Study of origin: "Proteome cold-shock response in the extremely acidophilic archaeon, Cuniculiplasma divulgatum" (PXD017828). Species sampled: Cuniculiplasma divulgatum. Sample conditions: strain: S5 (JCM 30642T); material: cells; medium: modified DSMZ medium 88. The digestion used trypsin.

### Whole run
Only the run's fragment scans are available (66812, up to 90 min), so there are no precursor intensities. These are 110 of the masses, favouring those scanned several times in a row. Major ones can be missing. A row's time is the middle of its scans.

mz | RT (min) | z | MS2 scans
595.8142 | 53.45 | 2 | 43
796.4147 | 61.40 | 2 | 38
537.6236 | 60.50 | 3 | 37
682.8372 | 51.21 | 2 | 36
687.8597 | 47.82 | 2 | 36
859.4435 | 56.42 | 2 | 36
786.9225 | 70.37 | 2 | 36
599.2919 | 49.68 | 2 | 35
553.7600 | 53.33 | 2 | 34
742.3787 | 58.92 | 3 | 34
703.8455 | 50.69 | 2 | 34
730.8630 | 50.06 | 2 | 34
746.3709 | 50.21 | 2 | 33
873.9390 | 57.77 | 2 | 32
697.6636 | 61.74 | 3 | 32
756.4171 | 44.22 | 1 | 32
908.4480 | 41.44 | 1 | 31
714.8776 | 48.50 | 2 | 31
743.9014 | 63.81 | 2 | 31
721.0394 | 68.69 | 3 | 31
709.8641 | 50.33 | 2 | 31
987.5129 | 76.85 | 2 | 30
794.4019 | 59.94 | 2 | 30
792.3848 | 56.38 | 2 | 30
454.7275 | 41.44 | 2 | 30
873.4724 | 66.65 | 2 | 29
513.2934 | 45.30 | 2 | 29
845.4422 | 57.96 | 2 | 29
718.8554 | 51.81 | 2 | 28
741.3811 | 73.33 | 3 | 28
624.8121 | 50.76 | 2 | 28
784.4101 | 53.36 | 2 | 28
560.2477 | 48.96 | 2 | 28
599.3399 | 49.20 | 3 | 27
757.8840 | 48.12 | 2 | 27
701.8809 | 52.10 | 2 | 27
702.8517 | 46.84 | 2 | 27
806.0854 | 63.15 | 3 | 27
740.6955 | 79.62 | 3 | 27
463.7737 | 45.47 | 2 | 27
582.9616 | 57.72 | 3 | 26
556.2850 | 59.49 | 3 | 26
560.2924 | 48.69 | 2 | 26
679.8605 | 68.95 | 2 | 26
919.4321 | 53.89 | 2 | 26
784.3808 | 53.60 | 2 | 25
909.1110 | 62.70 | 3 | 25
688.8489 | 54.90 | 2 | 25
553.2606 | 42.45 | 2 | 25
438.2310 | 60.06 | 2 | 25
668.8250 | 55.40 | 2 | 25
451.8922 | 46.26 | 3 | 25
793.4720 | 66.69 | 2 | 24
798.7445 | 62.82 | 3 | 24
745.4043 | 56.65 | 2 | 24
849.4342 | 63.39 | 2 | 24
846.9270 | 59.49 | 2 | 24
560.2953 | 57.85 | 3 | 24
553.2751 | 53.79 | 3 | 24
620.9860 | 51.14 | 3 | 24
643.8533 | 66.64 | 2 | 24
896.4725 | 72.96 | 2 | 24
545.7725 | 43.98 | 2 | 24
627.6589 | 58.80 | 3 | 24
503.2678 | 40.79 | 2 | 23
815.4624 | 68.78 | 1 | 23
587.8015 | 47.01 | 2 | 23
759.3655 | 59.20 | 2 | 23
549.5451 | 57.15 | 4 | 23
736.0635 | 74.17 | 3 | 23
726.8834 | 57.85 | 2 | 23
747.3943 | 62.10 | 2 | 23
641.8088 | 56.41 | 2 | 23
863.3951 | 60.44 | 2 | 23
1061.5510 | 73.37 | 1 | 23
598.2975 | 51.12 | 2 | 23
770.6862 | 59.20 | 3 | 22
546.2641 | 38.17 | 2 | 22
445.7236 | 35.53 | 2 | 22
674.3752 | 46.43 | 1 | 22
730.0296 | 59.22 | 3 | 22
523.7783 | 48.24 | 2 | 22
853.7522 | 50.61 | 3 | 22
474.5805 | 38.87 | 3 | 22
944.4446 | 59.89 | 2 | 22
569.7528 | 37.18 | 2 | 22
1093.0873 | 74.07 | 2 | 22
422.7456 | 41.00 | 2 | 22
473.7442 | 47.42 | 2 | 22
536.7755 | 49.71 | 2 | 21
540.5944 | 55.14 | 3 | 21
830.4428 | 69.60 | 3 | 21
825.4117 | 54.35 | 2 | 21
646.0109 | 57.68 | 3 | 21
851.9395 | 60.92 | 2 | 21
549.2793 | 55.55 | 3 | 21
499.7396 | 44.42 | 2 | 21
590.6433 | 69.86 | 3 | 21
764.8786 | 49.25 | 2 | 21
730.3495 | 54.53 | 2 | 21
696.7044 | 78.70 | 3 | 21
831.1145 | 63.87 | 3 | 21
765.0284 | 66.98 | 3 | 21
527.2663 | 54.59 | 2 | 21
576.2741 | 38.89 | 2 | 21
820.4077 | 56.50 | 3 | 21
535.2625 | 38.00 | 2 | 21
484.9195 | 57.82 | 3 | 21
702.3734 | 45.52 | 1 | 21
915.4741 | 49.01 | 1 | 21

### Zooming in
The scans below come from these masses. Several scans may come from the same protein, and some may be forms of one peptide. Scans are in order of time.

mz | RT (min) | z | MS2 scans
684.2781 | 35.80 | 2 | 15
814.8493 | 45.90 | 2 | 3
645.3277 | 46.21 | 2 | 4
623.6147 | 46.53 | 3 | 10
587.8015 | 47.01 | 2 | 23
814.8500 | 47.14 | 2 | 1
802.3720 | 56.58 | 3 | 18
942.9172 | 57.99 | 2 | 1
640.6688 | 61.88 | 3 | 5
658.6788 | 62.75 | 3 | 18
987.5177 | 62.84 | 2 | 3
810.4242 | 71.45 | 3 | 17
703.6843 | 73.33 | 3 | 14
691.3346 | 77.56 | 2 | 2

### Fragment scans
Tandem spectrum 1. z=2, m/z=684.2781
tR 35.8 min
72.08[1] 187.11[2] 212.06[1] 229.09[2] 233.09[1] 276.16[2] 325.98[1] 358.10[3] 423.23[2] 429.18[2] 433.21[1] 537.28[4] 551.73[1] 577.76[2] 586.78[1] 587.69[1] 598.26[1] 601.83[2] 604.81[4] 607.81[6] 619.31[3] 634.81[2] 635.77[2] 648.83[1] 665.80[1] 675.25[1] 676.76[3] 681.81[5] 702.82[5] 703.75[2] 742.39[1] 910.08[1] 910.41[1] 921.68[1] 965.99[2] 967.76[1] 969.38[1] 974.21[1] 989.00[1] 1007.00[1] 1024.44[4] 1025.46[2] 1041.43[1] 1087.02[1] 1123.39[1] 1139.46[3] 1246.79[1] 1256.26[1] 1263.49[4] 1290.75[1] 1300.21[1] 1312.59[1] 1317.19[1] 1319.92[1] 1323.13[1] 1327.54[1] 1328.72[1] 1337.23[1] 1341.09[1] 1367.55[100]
Identified fragments: b2-NH3 at 212.06 | b2 at 229.09 | y2 at 276.16 | y3 at 423.23 | y4 at 537.28 | y8 at 1024.44 | y9 at 1139.46
Proposed sequence: NNDDNEENFTR
Est. probability: 0.90
Protein: Translation initiation factor 1A (eif1a, A0A1N5VVE0)

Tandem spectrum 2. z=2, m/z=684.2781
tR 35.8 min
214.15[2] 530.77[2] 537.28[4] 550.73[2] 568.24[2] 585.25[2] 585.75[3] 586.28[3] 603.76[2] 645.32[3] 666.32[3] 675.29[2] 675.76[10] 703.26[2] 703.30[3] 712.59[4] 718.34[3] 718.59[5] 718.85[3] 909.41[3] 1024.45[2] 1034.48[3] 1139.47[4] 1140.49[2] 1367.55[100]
The same precursor as scan 1 and at about the same time. Shared peaks include that scan's y4, y8 and y9.
Identified fragments: y4 at 537.28 | y5 at 666.32 | parent-NH3^2 at 675.76 | y7 at 909.41 | y8 at 1024.45 | y9 at 1139.47 | parent at 1367.55
Proposed sequence: NNDDNEENFTR
Est. probability: 0.90
Protein: Translation initiation factor 1A (eif1a, A0A1N5VVE0)

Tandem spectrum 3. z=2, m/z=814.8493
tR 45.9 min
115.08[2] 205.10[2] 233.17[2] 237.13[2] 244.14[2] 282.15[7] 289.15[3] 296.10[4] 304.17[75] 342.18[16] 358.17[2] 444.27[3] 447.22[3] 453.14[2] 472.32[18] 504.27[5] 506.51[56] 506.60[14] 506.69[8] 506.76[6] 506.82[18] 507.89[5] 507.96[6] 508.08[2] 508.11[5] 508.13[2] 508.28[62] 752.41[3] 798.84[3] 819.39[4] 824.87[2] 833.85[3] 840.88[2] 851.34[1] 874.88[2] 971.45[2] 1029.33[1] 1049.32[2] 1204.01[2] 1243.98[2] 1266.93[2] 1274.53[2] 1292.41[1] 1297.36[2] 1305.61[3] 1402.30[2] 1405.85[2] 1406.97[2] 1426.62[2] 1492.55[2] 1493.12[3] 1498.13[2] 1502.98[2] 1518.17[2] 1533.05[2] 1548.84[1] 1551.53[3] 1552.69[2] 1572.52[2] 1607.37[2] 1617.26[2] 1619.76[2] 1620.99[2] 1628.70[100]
Identified fragments: a2 at 296.10 | b3 at 453.14 | y11 at 1305.61 | parent at 1628.70
Proposed sequence: C(cam)YEC(cam)NSPDTEIIK
Est. probability: 0.60
Lower-ranked matches: another sequence or form (prob. 0.40)
Protein: Translation initiation factor 2 subunit beta (eif2b, A0A1N5V1T7), if the peptide is right

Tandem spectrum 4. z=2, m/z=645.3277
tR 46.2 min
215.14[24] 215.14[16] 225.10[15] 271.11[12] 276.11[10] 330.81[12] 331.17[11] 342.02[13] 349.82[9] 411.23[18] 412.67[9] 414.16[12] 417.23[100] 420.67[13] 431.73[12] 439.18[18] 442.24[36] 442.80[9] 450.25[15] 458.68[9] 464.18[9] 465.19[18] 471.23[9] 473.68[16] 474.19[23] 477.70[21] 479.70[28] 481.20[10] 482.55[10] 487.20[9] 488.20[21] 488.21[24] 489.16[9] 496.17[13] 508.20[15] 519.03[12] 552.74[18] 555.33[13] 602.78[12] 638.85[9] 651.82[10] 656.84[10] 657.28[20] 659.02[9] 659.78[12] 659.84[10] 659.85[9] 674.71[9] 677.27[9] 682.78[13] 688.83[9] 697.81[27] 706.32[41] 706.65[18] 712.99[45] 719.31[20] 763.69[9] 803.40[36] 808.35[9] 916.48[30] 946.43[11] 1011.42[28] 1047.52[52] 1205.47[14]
Identified fragments: a2 at 215.14 | y6 at 803.40 | y7 at 916.48 | y8 at 1047.52
Proposed sequence: EIMIDRDEIR
Est. probability: 0.90
Protein: Translation initiation factor 2 subunit beta (eif2b, A0A1N5V1T7)

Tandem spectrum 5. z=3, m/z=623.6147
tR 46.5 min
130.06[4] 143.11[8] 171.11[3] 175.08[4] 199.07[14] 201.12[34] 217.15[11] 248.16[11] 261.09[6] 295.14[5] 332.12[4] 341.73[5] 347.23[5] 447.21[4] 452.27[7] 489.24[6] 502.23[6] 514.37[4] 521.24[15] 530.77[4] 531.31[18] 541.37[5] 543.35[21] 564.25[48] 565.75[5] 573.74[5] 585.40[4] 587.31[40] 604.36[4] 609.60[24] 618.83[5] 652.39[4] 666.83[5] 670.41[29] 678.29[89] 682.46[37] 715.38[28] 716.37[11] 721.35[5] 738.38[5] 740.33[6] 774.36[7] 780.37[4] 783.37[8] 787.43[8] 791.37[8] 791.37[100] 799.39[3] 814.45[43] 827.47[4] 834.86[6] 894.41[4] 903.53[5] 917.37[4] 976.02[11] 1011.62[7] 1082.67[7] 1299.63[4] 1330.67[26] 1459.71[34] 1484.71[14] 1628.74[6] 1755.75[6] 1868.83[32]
Identified fragments: b2 at 201.12 | b6-H2O at 521.24 | b13-H2O^2 at 678.29 | b8-H2O at 721.35 | y6 at 740.33 | y15^2 at 834.86 | y16 at 1755.75 | parent at 1868.83
Proposed sequence: LSGGSHLSVMC(cam)EDGYTR
Est. probability: 0.60
Lower-ranked matches: another sequence or form (prob. 0.40)
Protein: Translation initiation factor 1A (eif1a, A0A1N5VVE0), if the peptide is right

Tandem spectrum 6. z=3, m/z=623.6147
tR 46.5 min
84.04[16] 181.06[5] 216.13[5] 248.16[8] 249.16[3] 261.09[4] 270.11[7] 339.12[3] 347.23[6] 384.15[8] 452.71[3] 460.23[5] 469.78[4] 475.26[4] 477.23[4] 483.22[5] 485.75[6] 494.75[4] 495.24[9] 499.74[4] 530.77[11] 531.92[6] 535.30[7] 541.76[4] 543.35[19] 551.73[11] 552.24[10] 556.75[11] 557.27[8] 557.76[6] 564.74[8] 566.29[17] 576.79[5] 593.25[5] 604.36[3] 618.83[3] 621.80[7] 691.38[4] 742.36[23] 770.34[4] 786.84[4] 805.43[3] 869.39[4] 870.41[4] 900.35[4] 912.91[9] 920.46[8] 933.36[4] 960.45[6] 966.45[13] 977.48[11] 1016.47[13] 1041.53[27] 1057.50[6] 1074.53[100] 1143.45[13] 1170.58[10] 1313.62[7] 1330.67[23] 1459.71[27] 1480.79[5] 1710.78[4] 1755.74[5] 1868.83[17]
Identified fragments: y7 at 900.35 | y16 at 1755.74 | parent at 1868.83
Proposed sequence: LSGGSHLSVMC(cam)EDGYTR
Est. probability: 0.60
Lower-ranked matches: another sequence or form (prob. 0.40)
Protein: Translation initiation factor 1A (eif1a, A0A1N5VVE0), if the peptide is right

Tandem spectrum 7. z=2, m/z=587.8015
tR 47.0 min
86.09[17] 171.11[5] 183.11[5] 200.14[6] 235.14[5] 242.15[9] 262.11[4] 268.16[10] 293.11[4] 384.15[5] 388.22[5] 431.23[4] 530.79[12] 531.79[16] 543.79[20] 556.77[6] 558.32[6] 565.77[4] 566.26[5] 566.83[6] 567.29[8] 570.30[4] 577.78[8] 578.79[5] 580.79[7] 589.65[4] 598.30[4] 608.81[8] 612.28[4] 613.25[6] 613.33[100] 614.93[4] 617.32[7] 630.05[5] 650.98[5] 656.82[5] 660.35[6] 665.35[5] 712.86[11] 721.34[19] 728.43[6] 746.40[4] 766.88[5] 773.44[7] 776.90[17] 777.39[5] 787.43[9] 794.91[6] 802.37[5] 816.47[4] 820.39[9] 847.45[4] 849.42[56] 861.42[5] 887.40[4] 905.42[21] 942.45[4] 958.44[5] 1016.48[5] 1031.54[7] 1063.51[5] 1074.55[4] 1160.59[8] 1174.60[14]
Identified fragments: b4-H2O at 384.15 | parent-H2O^2 at 578.79 | y6 at 660.35 | y7 at 773.44 | parent at 1174.60
Proposed sequence: DNTAIAEVVKD
Est. probability: 0.60
Lower-ranked matches: another sequence or form (prob. 0.40)
Protein: Translation initiation factor 2 subunit beta (eif2b, A0A1N5V1T7), if the peptide is right

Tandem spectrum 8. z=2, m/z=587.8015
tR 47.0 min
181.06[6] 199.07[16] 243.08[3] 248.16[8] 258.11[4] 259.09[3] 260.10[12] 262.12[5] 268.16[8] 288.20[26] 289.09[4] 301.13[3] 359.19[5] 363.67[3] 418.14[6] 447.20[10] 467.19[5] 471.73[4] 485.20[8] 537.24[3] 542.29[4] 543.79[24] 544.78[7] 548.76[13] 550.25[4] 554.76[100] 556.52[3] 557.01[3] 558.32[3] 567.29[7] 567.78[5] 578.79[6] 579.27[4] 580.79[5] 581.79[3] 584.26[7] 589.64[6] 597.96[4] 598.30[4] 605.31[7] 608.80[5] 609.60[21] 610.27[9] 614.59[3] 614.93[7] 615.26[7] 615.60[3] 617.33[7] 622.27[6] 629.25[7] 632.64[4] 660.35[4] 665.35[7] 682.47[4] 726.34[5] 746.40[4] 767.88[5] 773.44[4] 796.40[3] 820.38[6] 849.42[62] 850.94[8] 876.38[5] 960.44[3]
Identified fragments: parent-H2O^2 at 578.79 | y6 at 660.35 | y7 at 773.44 | b8-H2O at 796.40
Proposed sequence: DNTAIAEVVKD
Est. probability: 0.60
Lower-ranked matches: another sequence or form (prob. 0.40)
Protein: Translation initiation factor 2 subunit beta (eif2b, A0A1N5V1T7), if the peptide is right

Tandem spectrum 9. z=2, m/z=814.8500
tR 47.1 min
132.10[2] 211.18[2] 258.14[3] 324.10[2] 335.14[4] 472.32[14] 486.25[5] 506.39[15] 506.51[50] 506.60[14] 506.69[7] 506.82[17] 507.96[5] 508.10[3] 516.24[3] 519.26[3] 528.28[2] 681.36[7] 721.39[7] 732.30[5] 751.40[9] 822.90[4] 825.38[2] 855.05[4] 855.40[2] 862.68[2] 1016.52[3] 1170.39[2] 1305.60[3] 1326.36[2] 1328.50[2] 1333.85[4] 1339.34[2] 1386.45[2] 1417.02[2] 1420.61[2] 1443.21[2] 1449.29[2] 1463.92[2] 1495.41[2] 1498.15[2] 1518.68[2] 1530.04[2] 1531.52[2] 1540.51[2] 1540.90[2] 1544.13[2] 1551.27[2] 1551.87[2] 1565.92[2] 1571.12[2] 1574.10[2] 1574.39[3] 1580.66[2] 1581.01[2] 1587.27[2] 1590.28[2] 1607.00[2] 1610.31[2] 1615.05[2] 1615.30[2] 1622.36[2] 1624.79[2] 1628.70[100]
Identified fragments: b2 at 324.10 | y9 at 1016.52 | y11 at 1305.60 | parent at 1628.70
Proposed sequence: C(cam)YEC(cam)NSPDTEIIK
Est. probability: 0.60
Lower-ranked matches: another sequence or form (prob. 0.40)
Protein: Translation initiation factor 2 subunit beta (eif2b, A0A1N5V1T7), if the peptide is right

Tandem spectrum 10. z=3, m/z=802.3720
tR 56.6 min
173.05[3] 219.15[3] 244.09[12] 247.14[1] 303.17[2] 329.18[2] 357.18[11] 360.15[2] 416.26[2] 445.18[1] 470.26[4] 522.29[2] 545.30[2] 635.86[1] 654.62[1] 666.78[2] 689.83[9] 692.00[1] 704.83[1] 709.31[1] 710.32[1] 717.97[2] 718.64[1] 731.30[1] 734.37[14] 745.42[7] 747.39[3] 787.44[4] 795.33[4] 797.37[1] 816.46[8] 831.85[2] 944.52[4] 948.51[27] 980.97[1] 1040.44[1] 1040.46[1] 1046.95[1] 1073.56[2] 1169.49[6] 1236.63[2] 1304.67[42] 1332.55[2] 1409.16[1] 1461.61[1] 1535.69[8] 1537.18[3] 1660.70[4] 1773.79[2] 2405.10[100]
Identified fragments: y3 at 303.17 | y4 at 416.26 | b4 at 445.18 | y5 at 545.30 | b12^2 at 666.78 | b7 at 710.32 | b13^2 at 731.30 | y7 at 745.42 | b14^2 at 795.33 | b8 at 797.37 | y8 at 816.46 | y9 at 944.52 | y18^2 at 980.97 | b10 at 1040.44 | y10 at 1073.56 | b11 at 1169.49 | y11 at 1236.63 | b12 at 1332.55 | b13 at 1461.61 | b15 at 1660.70 | b16 at 1773.79 | parent at 2405.10
Proposed sequence: YHGSPPASNEEYEQALSEIGAR
Est. probability: 0.99
Protein: Transketolase subunit A (CPM_0840, A0A1R4A6T5)

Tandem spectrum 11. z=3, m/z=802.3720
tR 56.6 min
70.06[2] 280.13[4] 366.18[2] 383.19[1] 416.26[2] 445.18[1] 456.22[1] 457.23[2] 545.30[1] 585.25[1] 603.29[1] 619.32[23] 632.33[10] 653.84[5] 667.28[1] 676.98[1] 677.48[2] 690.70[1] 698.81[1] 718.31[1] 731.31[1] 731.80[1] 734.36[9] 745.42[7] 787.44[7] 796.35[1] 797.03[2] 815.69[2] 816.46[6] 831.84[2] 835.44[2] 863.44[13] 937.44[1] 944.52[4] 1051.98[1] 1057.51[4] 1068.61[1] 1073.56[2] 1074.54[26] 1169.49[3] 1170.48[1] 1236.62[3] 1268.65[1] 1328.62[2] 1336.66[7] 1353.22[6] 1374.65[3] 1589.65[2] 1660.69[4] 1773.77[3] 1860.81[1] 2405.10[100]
Same precursor as scan 10 and at about the same time. The peaks in common include scan 10's b16, y4, y5, y7, y8, y9, y10 and y11.
Identified fragments: y4 at 416.26 | b4 at 445.18 | y5 at 545.30 | b11^2 at 585.25 | y6 at 632.33 | b13^2 at 731.31 | y7 at 745.42 | y8 at 816.46 | y9 at 944.52 | b19^2 at 1051.98 | y10 at 1073.56 | b11 at 1169.49 | y11 at 1236.62 | b14 at 1589.65 | b15 at 1660.69 | b16 at 1773.77 | b17 at 1860.81 | parent at 2405.10
Proposed sequence: YHGSPPASNEEYEQALSEIGAR
Est. probability: 0.90
Protein: Transketolase subunit A (CPM_0840, A0A1R4A6T5)

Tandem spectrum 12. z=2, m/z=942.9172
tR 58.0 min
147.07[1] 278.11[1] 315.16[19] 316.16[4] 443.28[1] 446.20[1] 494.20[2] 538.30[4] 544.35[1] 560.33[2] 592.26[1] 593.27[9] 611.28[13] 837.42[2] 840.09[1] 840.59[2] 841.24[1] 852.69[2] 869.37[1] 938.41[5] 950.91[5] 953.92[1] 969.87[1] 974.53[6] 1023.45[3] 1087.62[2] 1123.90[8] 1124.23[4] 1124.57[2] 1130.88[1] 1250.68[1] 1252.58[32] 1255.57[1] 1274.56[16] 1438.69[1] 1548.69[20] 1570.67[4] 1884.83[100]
Identified fragments: b4 at 315.16 | y5-H2O at 593.27 | y5 at 611.28 | b12 at 1274.56 | y13 at 1570.67
Proposed sequence: LSGGSHLSVM(ox)C(cam)EDGYTR
Est. probability: 0.60
Lower-ranked matches: another sequence or form (prob. 0.40)
Protein: Translation initiation factor 1A (eif1a, A0A1N5VVE0), if the peptide is right

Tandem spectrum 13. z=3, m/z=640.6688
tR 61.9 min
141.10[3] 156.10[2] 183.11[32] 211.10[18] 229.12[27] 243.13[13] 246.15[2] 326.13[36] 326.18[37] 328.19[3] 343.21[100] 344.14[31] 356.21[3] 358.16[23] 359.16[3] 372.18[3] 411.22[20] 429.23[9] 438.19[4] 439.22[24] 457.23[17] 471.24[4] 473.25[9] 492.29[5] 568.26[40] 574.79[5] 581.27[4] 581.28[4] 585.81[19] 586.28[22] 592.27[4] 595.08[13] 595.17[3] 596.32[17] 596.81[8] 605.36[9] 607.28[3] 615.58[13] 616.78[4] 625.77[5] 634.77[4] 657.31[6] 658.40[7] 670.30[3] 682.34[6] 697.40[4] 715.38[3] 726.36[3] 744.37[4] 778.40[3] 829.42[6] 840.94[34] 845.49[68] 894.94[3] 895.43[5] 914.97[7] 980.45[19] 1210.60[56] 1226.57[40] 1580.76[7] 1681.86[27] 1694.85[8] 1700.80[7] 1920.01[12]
Identified fragments: b2 at 243.13 | b3 at 358.16 | b7^2 at 429.23 | b4-H2O at 439.22 | b4 at 457.23 | b6-H2O at 726.36 | b6 at 744.37 | b15^2 at 894.94 | y15-NH3^2 at 895.43
Proposed sequence: LEDVRMIELNM(ox)DSILI
Est. probability: 0.40
Lower-ranked matches: another sequence or form (prob. 0.60)
Protein: TrmB family transcriptional regulator (CPM_0131, A0A1R4A4Y5), if the peptide is right

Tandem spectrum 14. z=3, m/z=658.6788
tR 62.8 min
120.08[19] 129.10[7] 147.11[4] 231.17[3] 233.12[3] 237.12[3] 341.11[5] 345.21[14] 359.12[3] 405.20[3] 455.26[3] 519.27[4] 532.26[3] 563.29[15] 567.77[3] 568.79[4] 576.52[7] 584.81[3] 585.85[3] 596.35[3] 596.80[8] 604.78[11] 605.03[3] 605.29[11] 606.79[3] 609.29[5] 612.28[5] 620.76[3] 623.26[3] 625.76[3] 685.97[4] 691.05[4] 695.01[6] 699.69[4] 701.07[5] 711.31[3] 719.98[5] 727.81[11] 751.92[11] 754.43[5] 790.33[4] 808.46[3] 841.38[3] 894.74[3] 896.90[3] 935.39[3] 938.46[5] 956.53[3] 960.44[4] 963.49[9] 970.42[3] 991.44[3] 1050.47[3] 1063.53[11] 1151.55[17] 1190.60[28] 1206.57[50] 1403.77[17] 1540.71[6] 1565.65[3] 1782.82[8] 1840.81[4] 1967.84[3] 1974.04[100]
Identified fragments: b3-H2O at 341.11 | b3 at 359.12 | y8^2 at 532.26 | y12^2 at 751.92 | y13^2 at 808.46 | y8 at 1063.53 | y11 at 1403.77 | parent at 1974.04
Proposed sequence: ENDLVIVKPWQFQTEK
Est. probability: 0.90
Protein: Translation initiation factor 1A (eif1a, A0A1N5VVE0)

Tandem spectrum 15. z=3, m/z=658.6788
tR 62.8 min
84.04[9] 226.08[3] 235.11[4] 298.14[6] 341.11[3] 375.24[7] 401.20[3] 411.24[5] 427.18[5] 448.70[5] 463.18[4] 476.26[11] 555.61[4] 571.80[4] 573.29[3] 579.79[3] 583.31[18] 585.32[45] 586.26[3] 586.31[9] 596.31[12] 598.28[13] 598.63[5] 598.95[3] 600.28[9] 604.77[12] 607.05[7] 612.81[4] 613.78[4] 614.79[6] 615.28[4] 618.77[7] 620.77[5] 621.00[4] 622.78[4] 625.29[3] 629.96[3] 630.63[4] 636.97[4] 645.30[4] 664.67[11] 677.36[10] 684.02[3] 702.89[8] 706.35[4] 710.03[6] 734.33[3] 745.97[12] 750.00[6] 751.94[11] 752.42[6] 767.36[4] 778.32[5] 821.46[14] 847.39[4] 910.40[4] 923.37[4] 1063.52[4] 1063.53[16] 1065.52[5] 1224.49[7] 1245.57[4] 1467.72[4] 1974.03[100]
Identified fragments: b2-H2O at 226.08 | b3-H2O at 341.11 | y9^2 at 596.31 | y8 at 1063.52 | parent at 1974.03
Proposed sequence: ENDLVIVKPWQFQTEK
Est. probability: 0.60
Lower-ranked matches: another sequence or form (prob. 0.40)
Protein: Translation initiation factor 1A (eif1a, A0A1N5VVE0), if the peptide is right

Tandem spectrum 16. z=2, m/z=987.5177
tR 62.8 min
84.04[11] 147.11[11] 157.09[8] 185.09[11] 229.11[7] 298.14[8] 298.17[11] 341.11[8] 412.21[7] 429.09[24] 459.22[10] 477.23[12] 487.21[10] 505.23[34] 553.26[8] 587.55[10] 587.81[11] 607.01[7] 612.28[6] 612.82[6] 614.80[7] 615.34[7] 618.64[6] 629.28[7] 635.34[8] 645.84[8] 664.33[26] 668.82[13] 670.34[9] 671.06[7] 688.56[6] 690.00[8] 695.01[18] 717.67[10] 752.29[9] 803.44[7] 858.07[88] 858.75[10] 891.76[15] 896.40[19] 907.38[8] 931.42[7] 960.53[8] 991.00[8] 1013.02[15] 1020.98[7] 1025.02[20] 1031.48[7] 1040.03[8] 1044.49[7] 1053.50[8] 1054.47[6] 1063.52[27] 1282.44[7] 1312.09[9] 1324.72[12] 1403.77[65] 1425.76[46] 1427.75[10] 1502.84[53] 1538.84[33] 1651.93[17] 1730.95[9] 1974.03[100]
Identified fragments: b3-H2O at 341.11 | b5-H2O at 553.26 | y8 at 1063.52 | y11 at 1403.77 | y12 at 1502.84 | y14 at 1730.95 | parent at 1974.03
Proposed sequence: ENDLVIVKPWQFQTEK
Est. probability: 0.90
Protein: Translation initiation factor 1A (eif1a, A0A1N5VVE0)

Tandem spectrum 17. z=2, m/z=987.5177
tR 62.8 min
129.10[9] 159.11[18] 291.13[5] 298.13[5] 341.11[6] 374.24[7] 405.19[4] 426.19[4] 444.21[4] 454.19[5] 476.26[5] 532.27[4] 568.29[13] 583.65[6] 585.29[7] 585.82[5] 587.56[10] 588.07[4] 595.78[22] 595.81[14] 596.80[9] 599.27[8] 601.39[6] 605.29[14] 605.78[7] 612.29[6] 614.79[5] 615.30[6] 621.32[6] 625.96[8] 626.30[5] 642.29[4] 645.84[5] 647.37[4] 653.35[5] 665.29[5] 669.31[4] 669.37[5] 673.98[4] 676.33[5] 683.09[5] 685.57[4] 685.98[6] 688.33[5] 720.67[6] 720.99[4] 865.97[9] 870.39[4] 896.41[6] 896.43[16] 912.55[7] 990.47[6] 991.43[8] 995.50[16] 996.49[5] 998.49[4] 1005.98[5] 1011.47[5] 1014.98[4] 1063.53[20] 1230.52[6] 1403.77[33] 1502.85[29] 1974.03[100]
The same precursor as scan 16 and at about the same time. The peaks in common include that scan's y8, y11 and y12.
Identified fragments: b3-H2O at 341.11 | b4-H2O at 454.19 | y8^2 at 532.27 | y10^2 at 645.84 | b11-NH3^2 at 653.35 | y14^2 at 865.97 | y8 at 1063.53 | y11 at 1403.77 | y12 at 1502.85 | parent at 1974.03
Proposed sequence: ENDLVIVKPWQFQTEK
Est. probability: 0.90
Protein: Translation initiation factor 1A (eif1a, A0A1N5VVE0)

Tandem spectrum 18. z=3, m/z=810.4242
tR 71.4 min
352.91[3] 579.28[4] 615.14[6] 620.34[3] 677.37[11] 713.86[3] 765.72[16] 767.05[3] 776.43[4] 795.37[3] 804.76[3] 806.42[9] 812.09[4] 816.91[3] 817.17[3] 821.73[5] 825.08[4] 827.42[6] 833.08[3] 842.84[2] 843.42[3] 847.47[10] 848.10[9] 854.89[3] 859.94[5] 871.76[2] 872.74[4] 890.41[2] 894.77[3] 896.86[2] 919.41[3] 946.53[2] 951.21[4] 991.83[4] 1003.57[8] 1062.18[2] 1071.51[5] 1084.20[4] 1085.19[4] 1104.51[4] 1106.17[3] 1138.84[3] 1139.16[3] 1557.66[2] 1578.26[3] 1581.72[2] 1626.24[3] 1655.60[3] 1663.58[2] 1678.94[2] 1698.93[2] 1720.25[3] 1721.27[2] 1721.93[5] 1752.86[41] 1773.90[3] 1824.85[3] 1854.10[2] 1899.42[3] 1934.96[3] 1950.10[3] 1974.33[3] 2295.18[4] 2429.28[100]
Identified fragments: y6 at 620.34 | y7 at 677.37 | y8 at 776.43 | parent-NH3^3 at 804.76 | y9 at 847.47 | y10 at 946.53 | y11 at 1003.57 | y19-H2O at 1698.93 | parent at 2429.28
Proposed sequence: GVPGVESSTGSLGQGLGVAVGMAIASK
Est. probability: 0.60
Lower-ranked matches: another sequence or form (prob. 0.40)
Protein: Transketolase subunit A (CPM_0840, A0A1R4A6T5), if the peptide is right

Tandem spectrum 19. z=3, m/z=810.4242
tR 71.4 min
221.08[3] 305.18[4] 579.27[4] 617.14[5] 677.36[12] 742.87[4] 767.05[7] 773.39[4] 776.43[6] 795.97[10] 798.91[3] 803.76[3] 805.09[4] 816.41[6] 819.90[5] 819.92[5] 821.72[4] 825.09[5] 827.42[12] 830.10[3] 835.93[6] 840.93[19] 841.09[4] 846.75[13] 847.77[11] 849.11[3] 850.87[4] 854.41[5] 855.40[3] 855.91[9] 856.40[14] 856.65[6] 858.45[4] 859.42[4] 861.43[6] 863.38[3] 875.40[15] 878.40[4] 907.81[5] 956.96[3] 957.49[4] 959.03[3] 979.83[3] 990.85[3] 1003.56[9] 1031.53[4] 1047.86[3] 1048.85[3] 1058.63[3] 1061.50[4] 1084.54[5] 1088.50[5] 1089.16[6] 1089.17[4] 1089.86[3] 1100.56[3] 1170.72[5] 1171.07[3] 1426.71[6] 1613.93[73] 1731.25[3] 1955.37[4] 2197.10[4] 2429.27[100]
Identified fragments: y3 at 305.18 | y7 at 677.36 | y8 at 776.43 | y11 at 1003.56 | b16 at 1426.71 | parent at 2429.27
Proposed sequence: GVPGVESSTGSLGQGLGVAVGMAIASK
Est. probability: 0.60
Lower-ranked matches: another sequence or form (prob. 0.40)
Protein: Transketolase subunit A (CPM_0840, A0A1R4A6T5), if the peptide is right

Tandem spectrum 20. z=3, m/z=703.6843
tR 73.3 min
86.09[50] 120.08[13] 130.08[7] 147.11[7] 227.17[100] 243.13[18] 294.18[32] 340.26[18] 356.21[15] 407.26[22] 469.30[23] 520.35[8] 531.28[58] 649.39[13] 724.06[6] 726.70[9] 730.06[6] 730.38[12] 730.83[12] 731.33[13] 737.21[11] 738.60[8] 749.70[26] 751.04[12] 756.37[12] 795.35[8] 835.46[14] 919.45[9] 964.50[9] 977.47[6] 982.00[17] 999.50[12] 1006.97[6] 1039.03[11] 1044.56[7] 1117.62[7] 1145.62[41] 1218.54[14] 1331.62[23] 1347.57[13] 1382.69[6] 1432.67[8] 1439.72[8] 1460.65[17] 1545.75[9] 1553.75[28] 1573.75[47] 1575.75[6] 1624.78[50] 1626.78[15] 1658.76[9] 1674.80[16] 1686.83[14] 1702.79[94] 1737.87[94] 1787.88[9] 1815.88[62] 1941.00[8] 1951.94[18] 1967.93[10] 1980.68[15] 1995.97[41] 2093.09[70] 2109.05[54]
Identified fragments: -
Proposed sequence: not identified

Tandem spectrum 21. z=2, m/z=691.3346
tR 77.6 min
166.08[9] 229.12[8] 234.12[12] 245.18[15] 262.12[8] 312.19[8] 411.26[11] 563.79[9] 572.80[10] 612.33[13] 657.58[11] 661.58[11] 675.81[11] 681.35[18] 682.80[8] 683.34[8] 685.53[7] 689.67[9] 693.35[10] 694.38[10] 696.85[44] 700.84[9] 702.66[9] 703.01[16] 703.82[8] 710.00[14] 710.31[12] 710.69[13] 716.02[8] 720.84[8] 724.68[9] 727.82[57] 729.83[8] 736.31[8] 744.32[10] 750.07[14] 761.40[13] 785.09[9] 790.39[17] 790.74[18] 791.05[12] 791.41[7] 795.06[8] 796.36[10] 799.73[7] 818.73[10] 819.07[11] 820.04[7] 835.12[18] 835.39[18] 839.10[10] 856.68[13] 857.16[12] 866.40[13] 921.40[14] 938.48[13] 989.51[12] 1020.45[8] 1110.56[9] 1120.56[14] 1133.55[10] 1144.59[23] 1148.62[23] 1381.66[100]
Identified fragments: a2 at 234.12 | b2 at 262.12 | y6 at 761.40 | y8 at 989.51 | y9 at 1120.56 | parent at 1381.66
Proposed sequence: NFMDIVEMINR
Est. probability: 0.90
Protein: Translation initiation factor 2 subunit beta (eif2b, A0A1N5V1T7)

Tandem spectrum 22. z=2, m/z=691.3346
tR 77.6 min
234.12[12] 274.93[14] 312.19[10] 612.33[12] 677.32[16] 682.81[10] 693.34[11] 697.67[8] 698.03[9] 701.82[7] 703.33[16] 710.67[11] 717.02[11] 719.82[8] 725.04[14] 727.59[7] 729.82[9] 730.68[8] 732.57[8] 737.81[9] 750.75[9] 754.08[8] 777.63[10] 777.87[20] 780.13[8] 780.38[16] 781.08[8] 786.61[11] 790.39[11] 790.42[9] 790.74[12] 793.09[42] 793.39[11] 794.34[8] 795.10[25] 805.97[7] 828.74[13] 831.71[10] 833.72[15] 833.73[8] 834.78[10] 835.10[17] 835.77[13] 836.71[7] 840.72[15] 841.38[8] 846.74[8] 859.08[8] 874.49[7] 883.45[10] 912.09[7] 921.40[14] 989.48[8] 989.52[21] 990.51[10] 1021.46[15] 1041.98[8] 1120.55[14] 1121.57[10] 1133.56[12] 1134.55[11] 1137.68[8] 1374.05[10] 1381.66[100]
Identified fragments: a2 at 234.12 | parent-NH3^2 at 682.81 | y7 at 874.49 | y8 at 989.52 | y9 at 1120.55 | parent at 1381.66
Proposed sequence: NFMDIVEMINR
Est. probability: 0.90
Protein: Translation initiation factor 2 subunit beta (eif2b, A0A1N5V1T7)

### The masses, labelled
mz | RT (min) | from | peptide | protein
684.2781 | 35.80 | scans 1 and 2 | NNDDNEENFTR | eif1a
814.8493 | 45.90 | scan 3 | C(cam)YEC(cam)NSPDTEIIK (uncertain) | eif2b, if the peptide is right
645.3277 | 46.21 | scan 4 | EIMIDRDEIR | eif2b
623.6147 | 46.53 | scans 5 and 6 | LSGGSHLSVMC(cam)EDGYTR (uncertain) | eif1a, if the peptide is right
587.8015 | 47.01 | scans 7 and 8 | DNTAIAEVVKD (uncertain) | eif2b, if the peptide is right
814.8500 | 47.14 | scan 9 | C(cam)YEC(cam)NSPDTEIIK (uncertain) | eif2b, if the peptide is right
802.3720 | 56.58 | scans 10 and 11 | YHGSPPASNEEYEQALSEIGAR | Transketolase subunit A (A0A1R4A6T5)
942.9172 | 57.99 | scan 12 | LSGGSHLSVM(ox)C(cam)EDGYTR (uncertain) | eif1a, if the peptide is right
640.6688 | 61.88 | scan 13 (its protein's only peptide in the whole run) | LEDVRMIELNM(ox)DSILI (only a guess) | TrmB family transcriptional regulator (A0A1R4A4Y5), if the peptide is right (rests on one peptide)
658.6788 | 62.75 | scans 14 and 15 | ENDLVIVKPWQFQTEK | eif1a
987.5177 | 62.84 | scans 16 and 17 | ENDLVIVKPWQFQTEK | eif1a
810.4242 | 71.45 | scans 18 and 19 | GVPGVESSTGSLGQGLGVAVGMAIASK (uncertain) | Transketolase subunit A (A0A1R4A6T5), if the peptide is right
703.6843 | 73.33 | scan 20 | unknown | -
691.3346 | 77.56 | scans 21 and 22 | NFMDIVEMINR | eif2b

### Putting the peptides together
- Scans 1, 2, 14, 16 and 17: 2 peptides of Translation initiation factor 1A (eif1a, A0A1N5VVE0). These scans cover residues 5-15 and 65-80 of its 109 residues. Scans 5, 6, 12 and 15 may belong here too.
- Scans 4, 21 and 22: 2 peptides of Translation initiation factor 2 subunit beta (eif2b, A0A1N5V1T7). These scans cover residues 45-55 and 139-148 of its 205 residues. Scans 3, 7, 8 and 9 may belong here too.